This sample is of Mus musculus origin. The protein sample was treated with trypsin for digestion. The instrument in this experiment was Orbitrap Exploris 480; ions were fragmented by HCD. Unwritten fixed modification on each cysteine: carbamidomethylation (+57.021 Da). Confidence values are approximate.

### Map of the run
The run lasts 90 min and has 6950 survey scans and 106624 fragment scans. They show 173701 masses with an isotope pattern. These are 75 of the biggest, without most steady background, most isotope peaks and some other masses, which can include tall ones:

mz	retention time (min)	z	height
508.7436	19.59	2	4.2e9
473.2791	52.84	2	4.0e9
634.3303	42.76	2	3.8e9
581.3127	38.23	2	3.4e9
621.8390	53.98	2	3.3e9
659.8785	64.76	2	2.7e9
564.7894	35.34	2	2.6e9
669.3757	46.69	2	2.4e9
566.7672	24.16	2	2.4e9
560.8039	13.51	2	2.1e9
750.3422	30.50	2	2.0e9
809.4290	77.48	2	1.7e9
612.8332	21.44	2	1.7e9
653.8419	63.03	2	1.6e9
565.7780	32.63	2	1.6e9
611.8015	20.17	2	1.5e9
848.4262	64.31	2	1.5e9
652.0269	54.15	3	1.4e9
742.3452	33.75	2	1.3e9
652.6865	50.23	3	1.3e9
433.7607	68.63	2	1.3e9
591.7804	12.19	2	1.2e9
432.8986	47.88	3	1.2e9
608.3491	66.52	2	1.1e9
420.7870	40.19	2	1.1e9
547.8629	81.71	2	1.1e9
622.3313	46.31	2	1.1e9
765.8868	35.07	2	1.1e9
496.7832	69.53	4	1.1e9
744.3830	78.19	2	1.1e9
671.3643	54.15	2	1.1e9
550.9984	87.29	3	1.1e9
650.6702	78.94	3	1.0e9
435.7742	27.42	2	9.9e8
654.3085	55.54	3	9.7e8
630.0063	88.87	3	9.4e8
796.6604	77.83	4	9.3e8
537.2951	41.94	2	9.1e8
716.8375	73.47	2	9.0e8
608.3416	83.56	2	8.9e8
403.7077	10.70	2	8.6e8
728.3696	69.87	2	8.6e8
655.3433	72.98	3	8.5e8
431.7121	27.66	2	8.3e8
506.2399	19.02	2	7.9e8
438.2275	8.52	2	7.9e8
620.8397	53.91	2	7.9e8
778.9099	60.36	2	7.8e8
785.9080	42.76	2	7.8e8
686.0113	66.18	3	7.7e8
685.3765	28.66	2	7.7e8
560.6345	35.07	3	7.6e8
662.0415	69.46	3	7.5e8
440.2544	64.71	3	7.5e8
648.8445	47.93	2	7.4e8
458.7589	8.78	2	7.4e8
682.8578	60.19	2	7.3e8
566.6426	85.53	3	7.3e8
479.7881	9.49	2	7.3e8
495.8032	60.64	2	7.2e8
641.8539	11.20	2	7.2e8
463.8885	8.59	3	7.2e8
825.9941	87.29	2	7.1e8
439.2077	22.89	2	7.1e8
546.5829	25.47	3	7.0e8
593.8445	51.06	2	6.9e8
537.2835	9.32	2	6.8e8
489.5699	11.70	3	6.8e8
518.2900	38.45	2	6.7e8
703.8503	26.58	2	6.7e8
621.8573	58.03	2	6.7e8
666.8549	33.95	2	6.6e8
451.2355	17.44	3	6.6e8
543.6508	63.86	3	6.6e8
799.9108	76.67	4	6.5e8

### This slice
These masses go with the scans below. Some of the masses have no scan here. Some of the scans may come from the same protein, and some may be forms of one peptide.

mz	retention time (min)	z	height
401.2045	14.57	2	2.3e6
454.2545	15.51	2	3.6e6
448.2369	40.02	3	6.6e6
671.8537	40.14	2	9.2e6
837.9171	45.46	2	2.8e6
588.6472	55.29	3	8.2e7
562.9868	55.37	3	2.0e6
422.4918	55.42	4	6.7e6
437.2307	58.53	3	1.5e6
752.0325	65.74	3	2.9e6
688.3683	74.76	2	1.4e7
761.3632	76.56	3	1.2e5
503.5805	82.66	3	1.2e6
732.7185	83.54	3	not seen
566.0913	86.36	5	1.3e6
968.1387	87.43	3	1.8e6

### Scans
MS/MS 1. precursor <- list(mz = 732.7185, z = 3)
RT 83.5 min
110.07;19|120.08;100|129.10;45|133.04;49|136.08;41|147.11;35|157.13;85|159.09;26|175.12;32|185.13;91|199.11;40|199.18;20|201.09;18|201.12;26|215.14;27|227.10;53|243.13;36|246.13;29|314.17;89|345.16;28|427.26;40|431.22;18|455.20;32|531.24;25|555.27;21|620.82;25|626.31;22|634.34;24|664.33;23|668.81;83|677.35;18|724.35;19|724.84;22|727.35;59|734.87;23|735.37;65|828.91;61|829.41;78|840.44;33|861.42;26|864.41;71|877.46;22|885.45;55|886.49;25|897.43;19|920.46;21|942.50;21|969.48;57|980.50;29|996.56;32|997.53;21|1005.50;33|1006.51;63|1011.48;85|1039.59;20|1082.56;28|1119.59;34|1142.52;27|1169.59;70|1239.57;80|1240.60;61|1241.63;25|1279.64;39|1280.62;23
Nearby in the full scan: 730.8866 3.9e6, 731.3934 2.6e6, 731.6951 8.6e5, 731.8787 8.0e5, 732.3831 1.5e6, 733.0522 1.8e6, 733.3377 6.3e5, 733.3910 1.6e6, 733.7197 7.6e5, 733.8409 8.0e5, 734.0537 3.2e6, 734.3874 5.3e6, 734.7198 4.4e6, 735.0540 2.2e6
Labelled peaks:
110.07  imm H
157.13  a2
175.12  y1
185.13  b2
314.17  b3
427.26  b4
555.27  y4
620.82  y11++
626.31  y5
727.35  y6
734.87  y13++
828.91  y15++
829.41  y15++ M+1
840.44  y7
885.45  y16++
969.48  y8
1006.51  y18++
1082.56  y9
1169.59  y10
Candidate: IAELLGMDLASLEITAHNER
Confidence: firm

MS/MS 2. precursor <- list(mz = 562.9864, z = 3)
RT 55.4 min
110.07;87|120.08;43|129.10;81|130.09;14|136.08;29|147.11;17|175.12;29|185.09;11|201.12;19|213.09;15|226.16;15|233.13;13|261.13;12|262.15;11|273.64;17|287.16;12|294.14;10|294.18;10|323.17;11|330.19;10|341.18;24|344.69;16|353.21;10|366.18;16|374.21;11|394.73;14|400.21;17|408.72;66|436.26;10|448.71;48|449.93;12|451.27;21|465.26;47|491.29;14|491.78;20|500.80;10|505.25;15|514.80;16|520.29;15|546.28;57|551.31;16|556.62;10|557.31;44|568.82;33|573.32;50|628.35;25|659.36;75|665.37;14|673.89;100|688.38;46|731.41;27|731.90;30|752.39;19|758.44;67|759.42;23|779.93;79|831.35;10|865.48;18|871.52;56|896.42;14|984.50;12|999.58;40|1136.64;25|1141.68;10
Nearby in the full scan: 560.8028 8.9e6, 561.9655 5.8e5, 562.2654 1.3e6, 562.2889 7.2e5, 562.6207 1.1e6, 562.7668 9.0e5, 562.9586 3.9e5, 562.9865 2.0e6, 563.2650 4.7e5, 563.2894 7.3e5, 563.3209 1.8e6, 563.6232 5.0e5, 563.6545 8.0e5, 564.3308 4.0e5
Labelled peaks:
110.07  imm H
120.08  imm F
175.12  y1
185.09  internal-PD-CO
213.09  internal-PD
226.16  b2
262.15  y2
273.64  y4++
323.17  b3-H2O
330.19  y5++
341.18  b3
344.69  b6++
400.21  b7-NH3++
408.72  b7++
436.26  y7++
465.26  b8++
491.29  y8-H2O++
491.78  y8-NH3++
514.80  b9++
520.29  y13+++
546.28  y4
557.31  prec-NH3+++
568.82  y9++
659.36  y5
665.37  y11-NH3++
673.89  y11++
688.38  b6
731.41  y12++
731.90  y12++ M+1
758.44  y6
779.93  y13++
871.52  y7
999.58  y8
1136.64  y9
1141.68  b10
Candidate: KPDPLHQLVLHFSR
Confidence: firm

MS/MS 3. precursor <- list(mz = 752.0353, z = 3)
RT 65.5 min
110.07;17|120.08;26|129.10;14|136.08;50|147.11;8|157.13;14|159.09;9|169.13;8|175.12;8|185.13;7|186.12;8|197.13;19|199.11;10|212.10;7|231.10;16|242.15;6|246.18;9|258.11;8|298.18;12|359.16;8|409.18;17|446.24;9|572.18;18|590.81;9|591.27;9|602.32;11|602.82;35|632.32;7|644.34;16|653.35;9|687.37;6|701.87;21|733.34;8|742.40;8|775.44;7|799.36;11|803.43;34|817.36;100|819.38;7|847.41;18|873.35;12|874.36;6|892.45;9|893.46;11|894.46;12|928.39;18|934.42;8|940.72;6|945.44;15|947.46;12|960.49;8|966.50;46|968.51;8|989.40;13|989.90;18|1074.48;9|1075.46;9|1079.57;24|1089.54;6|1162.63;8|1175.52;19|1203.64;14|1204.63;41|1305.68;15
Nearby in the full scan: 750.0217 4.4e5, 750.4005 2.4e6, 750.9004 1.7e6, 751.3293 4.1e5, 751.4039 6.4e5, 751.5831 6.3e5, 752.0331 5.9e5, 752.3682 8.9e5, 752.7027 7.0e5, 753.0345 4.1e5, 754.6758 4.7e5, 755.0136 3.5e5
Labelled peaks:
120.08  imm F
129.10  y1-H2O
136.08  imm Y
147.11  y1
231.10  internal-TE
246.18  y2
258.11  internal-EQ
359.16  internal-TEQ
409.18  y7++
572.18  internal-PEDDD
590.81  b10++
591.27  y5
799.36  y7-H2O
803.43  b7
817.36  y7
928.39  y8-NH3
947.46  b16++
966.50  b8
1074.48  y9
1079.57  b9
1162.63  b10-H2O
1175.52  y10
Candidate: KLEFDGLYITEQPEDDDVK
Confidence: firm

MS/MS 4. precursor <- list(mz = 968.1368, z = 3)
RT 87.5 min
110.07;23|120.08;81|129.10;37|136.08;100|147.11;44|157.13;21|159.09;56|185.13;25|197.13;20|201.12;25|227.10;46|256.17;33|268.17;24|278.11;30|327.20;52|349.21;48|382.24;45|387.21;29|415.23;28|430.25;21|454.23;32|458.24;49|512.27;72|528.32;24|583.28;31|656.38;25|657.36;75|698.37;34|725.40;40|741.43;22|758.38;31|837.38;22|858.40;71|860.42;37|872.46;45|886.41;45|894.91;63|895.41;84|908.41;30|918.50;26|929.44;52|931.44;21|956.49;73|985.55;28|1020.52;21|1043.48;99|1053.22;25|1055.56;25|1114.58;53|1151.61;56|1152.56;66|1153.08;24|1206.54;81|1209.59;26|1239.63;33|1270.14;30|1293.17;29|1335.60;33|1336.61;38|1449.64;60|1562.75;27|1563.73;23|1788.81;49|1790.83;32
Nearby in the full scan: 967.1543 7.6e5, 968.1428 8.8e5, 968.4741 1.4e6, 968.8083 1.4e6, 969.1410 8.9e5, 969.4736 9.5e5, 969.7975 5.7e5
Labelled peaks:
120.08  imm F
129.10  y1-H2O
136.08  imm Y
147.11  y1
157.13  a2
185.13  b2
197.13  internal-PV
227.10  internal-EP
256.17  b3
268.17  internal-PVA
278.11  internal-YN
327.20  b4
349.21  y3
415.23  internal-PVAF
430.25  a5
454.23  internal-PELN
458.24  b5
512.27  y4
528.32  internal-PVAFL
583.28  internal-PELNE
657.36  internal-PVAFLE
698.37  y6
725.40  b8
837.38  y14-H2O++
858.40  y7
872.46  b9
886.41  y15-NH3++
894.91  y15++
895.41  y15++ M+1
929.44  y8
985.55  b10
1043.48  y9
1114.58  b11
1206.54  y10
1335.60  y11
1336.61  y11 M+1
1449.64  y12
1788.81  y15
Candidate: LAAAMPVAFLEPELNEYNACSVYTTK
Confidence: firm

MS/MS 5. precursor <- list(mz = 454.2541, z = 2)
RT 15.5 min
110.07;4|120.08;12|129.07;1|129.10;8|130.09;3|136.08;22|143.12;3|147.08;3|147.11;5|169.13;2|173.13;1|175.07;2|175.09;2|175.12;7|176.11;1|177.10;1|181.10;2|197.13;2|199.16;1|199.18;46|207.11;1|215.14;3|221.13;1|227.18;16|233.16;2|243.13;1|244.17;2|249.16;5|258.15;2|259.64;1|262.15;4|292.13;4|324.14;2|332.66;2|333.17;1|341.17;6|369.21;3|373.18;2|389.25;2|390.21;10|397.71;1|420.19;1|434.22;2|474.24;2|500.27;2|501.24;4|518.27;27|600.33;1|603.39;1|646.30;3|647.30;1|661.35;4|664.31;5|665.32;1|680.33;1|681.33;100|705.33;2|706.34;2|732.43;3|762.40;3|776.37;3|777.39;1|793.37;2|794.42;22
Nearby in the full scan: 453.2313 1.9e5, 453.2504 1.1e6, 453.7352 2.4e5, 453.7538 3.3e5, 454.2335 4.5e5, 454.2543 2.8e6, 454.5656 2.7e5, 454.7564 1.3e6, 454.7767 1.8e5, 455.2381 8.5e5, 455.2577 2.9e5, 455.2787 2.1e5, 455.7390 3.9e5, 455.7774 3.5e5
Labelled peaks:
136.08  imm Y
175.12  y1
199.18  a2
227.18  b2
259.64  y4++
262.15  y2
292.13  internal-YQ
332.66  y5-NH3++
341.17  y5++
373.18  y3-NH3
390.21  y3
397.71  y6++
420.19  internal-YQQ
501.24  y4-NH3
518.27  y4
664.31  y5-NH3
681.33  y5
777.39  y6-NH3
794.42  y6
Candidate: LLYQQSR
Confidence: firm

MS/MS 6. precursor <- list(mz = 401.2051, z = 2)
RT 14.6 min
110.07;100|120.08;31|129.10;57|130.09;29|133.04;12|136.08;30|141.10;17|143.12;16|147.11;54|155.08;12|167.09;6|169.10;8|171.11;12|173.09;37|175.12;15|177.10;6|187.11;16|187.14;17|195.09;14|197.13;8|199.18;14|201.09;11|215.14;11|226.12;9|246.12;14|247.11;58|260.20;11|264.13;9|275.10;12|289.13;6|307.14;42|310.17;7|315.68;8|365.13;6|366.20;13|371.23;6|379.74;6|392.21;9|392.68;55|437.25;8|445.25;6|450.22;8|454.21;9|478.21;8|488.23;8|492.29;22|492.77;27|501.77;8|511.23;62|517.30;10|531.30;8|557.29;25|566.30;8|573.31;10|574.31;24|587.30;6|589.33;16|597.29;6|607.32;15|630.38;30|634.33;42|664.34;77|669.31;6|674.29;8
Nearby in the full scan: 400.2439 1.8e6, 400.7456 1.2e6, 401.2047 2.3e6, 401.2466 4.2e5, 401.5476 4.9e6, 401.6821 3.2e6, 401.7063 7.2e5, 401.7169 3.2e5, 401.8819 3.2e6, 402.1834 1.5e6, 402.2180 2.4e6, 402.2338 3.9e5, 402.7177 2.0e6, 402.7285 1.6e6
Labelled peaks:
110.07  imm H
120.08  imm F
167.09  a2
175.12  y1
195.09  b2
492.29  y4
607.32  y5
664.34  y6
Candidate: HGDIFGR
Confidence: firm

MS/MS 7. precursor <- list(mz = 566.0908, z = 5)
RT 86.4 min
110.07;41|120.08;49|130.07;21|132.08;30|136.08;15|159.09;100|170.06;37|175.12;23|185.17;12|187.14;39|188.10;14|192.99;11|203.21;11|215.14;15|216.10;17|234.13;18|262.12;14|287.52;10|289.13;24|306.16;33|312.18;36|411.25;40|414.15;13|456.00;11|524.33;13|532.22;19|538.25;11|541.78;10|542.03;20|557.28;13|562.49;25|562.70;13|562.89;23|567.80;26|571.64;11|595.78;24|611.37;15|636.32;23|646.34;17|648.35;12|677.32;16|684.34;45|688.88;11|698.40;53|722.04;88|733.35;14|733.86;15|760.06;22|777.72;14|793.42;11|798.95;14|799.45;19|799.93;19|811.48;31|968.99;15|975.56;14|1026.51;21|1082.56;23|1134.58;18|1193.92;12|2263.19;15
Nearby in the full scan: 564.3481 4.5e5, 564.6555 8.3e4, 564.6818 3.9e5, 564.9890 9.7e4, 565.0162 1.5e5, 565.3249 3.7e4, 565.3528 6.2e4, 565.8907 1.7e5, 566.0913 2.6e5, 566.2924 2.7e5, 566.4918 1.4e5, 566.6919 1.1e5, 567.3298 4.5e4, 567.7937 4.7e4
Labelled peaks:
110.07  imm H
120.08  imm F
136.08  imm Y
159.09  imm W
175.12  y1
187.14  internal-TI-CO
188.10  internal-NT-CO
215.14  internal-TI
216.10  internal-NT
262.12  internal-FN
306.16  a2
312.18  y2
411.25  y3
524.33  y4
532.22  b4-NH3
562.49  prec-NH3^5
567.80  y9++
611.37  y5
636.32  y10++
684.34  y17+++
698.40  y6
722.04  y18+++
793.42  y20+++
798.95  y13++
799.45  y13++ M+1
811.48  y7
1082.56  y18++
1134.58  y9
Candidate: WFNTILDDSHLLVHCYLSSLVHR at M+1
Confidence: good

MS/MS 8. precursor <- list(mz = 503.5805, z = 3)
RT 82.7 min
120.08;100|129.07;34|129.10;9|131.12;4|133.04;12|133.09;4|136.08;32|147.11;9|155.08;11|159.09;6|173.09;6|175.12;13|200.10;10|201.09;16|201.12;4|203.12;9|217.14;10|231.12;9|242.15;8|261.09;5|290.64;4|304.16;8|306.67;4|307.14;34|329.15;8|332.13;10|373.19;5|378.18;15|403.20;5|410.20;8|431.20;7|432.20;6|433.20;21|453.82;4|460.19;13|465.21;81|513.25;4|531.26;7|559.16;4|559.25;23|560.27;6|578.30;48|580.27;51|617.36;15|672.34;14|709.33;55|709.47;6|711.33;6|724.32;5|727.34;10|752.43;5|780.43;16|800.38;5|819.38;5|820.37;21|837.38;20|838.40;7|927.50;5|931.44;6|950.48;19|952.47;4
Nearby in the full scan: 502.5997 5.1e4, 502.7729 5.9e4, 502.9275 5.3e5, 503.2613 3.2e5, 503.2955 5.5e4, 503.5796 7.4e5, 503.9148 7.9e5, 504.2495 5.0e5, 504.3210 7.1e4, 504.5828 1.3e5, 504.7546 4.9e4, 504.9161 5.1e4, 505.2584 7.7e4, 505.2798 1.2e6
Labelled peaks:
129.07  b2
129.10  y1-H2O
133.04  imm C(cam)
147.11  y1
173.09  internal-AE-CO
200.10  b3
201.09  internal-AE
201.12  internal-IS
203.12  internal-MV-CO
231.12  internal-MV
242.15  internal-LQ
261.09  internal-EM
307.14  y2
329.15  b4
332.13  internal-AEM
373.19  internal-LQM
378.18  y3
403.20  internal-MISA
410.20  y7-H2O++
431.20  internal-AEMV
460.19  b5
465.21  y4
531.26  a6
559.25  b6
578.30  y5
672.34  b7
709.33  y6
800.38  b8
819.38  y7-H2O
820.37  y7-NH3
837.38  y7
931.44  b9
950.48  y8
Candidate: GAAEMVLQMISACK
Confidence: firm

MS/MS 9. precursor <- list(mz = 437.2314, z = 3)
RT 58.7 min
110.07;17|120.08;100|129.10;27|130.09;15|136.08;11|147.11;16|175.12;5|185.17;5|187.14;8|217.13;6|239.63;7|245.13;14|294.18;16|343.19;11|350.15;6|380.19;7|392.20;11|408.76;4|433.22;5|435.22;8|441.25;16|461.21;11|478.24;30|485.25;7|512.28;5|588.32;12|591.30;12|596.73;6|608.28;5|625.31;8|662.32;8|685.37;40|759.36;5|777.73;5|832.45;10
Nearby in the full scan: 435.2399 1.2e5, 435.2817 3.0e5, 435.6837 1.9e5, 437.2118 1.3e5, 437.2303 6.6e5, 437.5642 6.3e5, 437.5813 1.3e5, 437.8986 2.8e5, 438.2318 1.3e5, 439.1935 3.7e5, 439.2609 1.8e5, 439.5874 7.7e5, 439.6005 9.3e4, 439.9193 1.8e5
Labelled peaks:
110.07  imm H
120.08  imm F
129.10  y1-H2O
130.09  y1-NH3
147.11  y1
217.13  internal-FP-CO
239.63  b4++
245.13  internal-FP
294.18  y2
343.19  y5++
350.15  internal-PDH
392.20  internal-FPF
435.22  b7++
441.25  y3
461.21  b4-NH3
478.24  b4
485.25  y7++
588.32  y4
591.30  y9++
608.28  b5-NH3
625.31  b5
685.37  y5
832.45  y6
Candidate: KPDHFPFFFK
Confidence: firm

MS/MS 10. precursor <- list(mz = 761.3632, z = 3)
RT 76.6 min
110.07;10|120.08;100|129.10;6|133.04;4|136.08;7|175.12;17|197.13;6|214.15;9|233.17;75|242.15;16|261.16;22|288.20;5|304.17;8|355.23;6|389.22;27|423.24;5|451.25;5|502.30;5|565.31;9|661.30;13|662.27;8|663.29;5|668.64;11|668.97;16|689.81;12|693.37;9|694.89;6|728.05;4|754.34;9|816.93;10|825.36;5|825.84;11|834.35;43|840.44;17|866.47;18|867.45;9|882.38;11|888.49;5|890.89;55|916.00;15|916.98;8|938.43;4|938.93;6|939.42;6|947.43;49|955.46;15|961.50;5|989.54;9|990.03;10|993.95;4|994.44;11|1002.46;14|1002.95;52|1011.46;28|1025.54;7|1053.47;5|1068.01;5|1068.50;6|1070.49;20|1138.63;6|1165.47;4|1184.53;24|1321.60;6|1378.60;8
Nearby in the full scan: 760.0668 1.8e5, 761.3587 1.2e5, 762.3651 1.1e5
Labelled peaks:
110.07  imm H
120.08  imm F
133.04  imm C(cam)
136.08  imm Y
175.12  y1
214.15  internal-LQ-CO
233.17  a2
242.15  internal-LQ
261.16  b2
288.20  y2
355.23  internal-LQL
389.22  b3
502.30  b4
565.31  y4
661.30  y10++
689.81  y11++
693.37  y5
754.34  y12++
825.84  y13-NH3++
834.35  y13++
840.44  y6
882.38  y14-NH3++
890.89  y14++
938.43  y7-NH3
938.93  y15-NH3++
947.43  y15++
955.46  y7
1002.46  y16-H2O++
1002.95  y16-NH3++
1011.46  y16++
1053.47  y8-NH3
1068.01  y17++
1070.49  y8
1184.53  y9
1321.60  y10
1378.60  y11
Candidate: FLQLLCEGHNN[Deamidated]DFQNYLR
Confidence: firm

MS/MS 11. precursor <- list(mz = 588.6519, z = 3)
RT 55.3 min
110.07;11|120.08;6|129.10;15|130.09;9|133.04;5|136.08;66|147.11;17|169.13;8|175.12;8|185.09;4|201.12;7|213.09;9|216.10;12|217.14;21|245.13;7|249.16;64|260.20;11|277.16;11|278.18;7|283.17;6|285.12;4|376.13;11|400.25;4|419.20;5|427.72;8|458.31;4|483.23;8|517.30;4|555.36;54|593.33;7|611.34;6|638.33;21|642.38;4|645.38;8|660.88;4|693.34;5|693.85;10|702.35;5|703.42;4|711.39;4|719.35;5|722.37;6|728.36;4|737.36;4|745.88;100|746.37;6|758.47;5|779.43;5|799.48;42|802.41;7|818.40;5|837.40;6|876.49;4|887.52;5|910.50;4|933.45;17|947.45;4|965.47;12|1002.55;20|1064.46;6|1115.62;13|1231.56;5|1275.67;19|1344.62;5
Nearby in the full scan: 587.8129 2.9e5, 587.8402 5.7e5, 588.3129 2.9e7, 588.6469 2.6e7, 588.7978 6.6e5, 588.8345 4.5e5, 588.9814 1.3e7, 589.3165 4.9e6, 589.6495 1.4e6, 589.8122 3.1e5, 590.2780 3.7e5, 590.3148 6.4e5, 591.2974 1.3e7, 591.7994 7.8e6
Labelled peaks:
110.07  imm H
120.08  imm F
175.12  y1
278.18  y5++
400.25  y7++
419.20  b7++
458.31  y4
483.23  b8++
555.36  y5
593.33  b5
722.37  b6
799.48  y7
837.40  b7
910.50  y8-NH3
947.45  b8-H2O
965.47  b8
Candidate: HKDLVEDQPFPGLLR
Confidence: firm
Probably co-isolated: YISQCIDEIKQELK (3+, m/z 589.64): y1 147.11, y2 260.20, b2 277.16, y4 517.30, y5 645.38, y7 887.52, y9 1115.62

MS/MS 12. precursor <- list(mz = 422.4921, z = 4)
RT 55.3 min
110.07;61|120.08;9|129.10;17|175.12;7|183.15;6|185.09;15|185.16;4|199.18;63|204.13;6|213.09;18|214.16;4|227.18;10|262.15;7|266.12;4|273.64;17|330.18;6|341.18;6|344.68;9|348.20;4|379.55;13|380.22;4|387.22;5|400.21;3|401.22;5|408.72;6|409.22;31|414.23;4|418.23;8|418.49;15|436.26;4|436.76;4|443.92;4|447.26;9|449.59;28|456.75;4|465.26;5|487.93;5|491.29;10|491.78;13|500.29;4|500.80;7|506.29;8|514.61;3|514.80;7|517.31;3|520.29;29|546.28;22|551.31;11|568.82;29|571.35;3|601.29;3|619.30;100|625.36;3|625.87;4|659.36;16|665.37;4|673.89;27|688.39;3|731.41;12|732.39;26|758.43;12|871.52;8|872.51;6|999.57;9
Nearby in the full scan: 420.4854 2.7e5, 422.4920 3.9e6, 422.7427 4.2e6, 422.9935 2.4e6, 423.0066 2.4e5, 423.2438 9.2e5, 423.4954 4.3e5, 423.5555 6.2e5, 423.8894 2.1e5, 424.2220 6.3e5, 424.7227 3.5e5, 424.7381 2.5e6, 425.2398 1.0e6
Same neutral mass as scan 2, in a different charge state and at about the same time. Recurring here: scan 2's y6, y7, y7++, y8, y9++, y11++, y12++ and y13+++.
Labelled peaks:
110.07  imm H
120.08  imm F
175.12  y1
185.09  internal-PD-CO
213.09  internal-PD
262.15  y2
266.12  internal-HQ
273.64  y4++
330.18  y5++
341.18  b3
348.20  internal-PLH
379.55  y9+++
400.21  b7-NH3++
408.72  b7++
409.22  y3
418.23  prec-NH3++++
436.26  y7++
449.59  y11+++
456.75  b8-NH3++
465.26  b8++
487.93  y12+++
491.29  y8-H2O++
491.78  y8-NH3++
500.29  y8++
506.29  b9-NH3++
514.80  b9++
520.29  y13+++
546.28  y4
551.31  b5
568.82  y9++
571.35  b10++
625.36  y10++
625.87  y10++ M+1
659.36  y5
665.37  y11-NH3++
673.89  y11++
731.41  y12++
758.43  y6
871.52  y7
999.57  y8
Candidate: KPDPLHQLVLHFSR
Confidence: firm

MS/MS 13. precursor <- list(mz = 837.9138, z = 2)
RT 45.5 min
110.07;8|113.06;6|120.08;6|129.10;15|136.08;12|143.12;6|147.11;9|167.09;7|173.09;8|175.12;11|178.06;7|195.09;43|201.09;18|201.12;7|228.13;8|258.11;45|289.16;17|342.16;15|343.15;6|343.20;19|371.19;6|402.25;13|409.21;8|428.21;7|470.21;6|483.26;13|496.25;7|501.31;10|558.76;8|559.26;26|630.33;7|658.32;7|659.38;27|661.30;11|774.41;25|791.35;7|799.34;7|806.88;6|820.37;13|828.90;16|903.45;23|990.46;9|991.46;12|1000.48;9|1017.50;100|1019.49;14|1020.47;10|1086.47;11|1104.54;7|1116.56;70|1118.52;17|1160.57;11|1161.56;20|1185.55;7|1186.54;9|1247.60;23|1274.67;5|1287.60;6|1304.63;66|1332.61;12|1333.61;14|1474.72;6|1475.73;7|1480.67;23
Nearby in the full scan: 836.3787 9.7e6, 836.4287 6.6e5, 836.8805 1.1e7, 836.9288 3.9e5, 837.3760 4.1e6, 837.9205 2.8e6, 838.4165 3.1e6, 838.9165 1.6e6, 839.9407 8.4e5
Labelled peaks:
173.09  a2
175.12  y1
201.09  b2
201.12  internal-TV
228.13  internal-IN
258.11  b3
289.16  y2
371.19  b4
402.25  y3
428.21  b5
501.31  y4
559.26  b6
630.33  a7
658.32  b7
659.38  y6
774.41  y7
828.90  prec-H2O++
903.45  y8
1000.48  y9-NH3
1017.50  y9
1116.56  y10
1247.60  y11
1287.60  y12-NH3
1304.63  y12
Candidate: AEGLGMVNEDGTVINR
Confidence: firm

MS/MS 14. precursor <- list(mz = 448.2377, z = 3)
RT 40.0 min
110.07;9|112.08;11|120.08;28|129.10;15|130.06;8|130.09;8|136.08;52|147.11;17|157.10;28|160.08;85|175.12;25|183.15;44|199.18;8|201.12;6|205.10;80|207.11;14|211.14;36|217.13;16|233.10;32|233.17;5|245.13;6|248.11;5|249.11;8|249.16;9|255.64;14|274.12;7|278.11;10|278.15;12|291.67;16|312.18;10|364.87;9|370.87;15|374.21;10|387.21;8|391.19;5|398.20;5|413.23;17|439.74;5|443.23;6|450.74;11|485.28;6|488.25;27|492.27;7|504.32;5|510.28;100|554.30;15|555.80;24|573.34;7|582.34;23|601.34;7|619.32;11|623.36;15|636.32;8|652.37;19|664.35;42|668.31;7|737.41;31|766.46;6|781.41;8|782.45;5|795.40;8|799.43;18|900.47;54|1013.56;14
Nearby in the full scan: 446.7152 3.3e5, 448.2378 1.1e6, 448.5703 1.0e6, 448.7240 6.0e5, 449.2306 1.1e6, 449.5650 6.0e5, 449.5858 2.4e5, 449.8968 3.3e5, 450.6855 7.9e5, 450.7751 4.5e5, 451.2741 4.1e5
Labelled peaks:
110.07  imm H
136.08  imm Y
175.12  y1
183.15  internal-PL-CO
205.10  a2
207.11  y3++
211.14  internal-PL
233.10  b2
255.64  y4++
278.11  internal-YN
312.18  y2
370.87  y9+++
374.21  internal-PLY
413.23  y3
443.23  b4
450.74  y7++
488.25  internal-PLYN
492.27  y4-H2O
510.28  y4
555.80  y9++
601.34  internal-PLYNL
623.36  y5
737.41  y6
900.47  y7
1013.56  y8
Candidate: MTPLYNLPTHR
Confidence: firm

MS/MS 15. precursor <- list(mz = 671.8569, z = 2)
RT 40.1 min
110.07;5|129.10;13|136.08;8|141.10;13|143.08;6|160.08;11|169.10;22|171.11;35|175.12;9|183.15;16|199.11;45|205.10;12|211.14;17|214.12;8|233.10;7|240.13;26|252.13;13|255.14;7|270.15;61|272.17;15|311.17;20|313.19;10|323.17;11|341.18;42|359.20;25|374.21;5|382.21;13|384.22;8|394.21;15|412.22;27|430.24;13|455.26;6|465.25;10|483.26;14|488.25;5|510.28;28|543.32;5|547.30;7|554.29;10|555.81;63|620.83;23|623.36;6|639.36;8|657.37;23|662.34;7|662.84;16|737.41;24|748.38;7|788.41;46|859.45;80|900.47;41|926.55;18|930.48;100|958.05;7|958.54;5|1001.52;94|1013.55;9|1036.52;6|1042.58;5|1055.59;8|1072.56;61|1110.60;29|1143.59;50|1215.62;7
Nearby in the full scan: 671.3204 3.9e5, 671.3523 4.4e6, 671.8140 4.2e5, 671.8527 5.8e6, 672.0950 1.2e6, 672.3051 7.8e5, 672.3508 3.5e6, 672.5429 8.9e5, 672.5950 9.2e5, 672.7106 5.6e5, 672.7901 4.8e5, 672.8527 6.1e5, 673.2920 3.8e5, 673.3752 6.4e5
Labelled peaks:
141.10  internal-PA-CO
143.08  internal-AA
169.10  internal-PA
171.11  a2
175.12  y1
199.11  b2
214.12  internal-AAA
240.13  internal-PAA
252.13  b3-H2O
255.14  y2-NH3
270.15  b3
272.17  y2
311.17  internal-PAAA
313.19  a4
323.17  b4-H2O
341.18  b4
359.20  y3
382.21  internal-PAAAA
384.22  a5
394.21  b5-H2O
412.22  b5
430.24  y4
455.26  a6
465.25  b6-H2O
483.26  b6
543.32  y5
554.29  b7
620.83  y13++
639.36  y6-H2O
657.37  y6
662.34  prec-H2O++
662.84  prec-NH3++
788.41  y7
859.45  y8
930.48  y9
1001.52  y10
1072.56  y11
1143.59  y12
Candidate: TPAAAAAMNLASPR at M+1
Confidence: good
Probably co-isolated: MTPLYNLPTHR (2+, m/z 671.85): b2 233.10, y4 510.28, y5 623.36, y6 737.41, y7 900.47, y8 1013.55, y9 1110.60

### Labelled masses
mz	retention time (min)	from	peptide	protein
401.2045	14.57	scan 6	HGDIFGR	Ryr1
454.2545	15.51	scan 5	LLYQQSR	Ryr1
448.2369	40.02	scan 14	MTPLYNLPTHR	Ryr1
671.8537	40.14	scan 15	TPAAAAAMNLASPR at M+1	Srrm2
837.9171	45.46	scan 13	AEGLGMVNEDGTVINR	Ryr1
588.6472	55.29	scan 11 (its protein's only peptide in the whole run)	HKDLVEDQPFPGLLR	Rpusd3 (rests on one peptide)
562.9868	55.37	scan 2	KPDPLHQLVLHFSR	Ryr1
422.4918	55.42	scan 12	KPDPLHQLVLHFSR	Ryr1
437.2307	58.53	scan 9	KPDHFPFFFK	Aqr
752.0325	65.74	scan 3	KLEFDGLYITEQPEDDDVK	Ryr1
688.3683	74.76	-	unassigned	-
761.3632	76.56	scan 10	FLQLLCEGHNN[Deamidated]DFQNYLR	Ryr1
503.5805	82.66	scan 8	GAAEMVLQMISACK	Ryr1
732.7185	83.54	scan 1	IAELLGMDLASLEITAHNER	Ryr1
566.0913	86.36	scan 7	WFNTILDDSHLLVHCYLSSLVHR at M+1	Aqr
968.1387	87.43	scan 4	LAAAMPVAFLEPELNEYNACSVYTTK	Ryr1

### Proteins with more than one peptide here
- Scans 1, 2, 3, 4, 5, 6, 8, 10, 12, 13 and 14: 10 peptides of Ryanodine receptor 1 (Ryr1, E9PZQ0). These scans cover residues 3198-3223, 3639-3649, 3695-3708, 3766-3772, 3777-3790, 3856-3871, 3890-3907, 4678-4696, 4726-4732 and 4735-4754 of its 5035 residues.
- Scans 7 and 9: 2 peptides of RNA helicase aquarius (Aqr, Q8CFQ3). These scans cover residues 115-124 and 269-291 of its 1481 residues.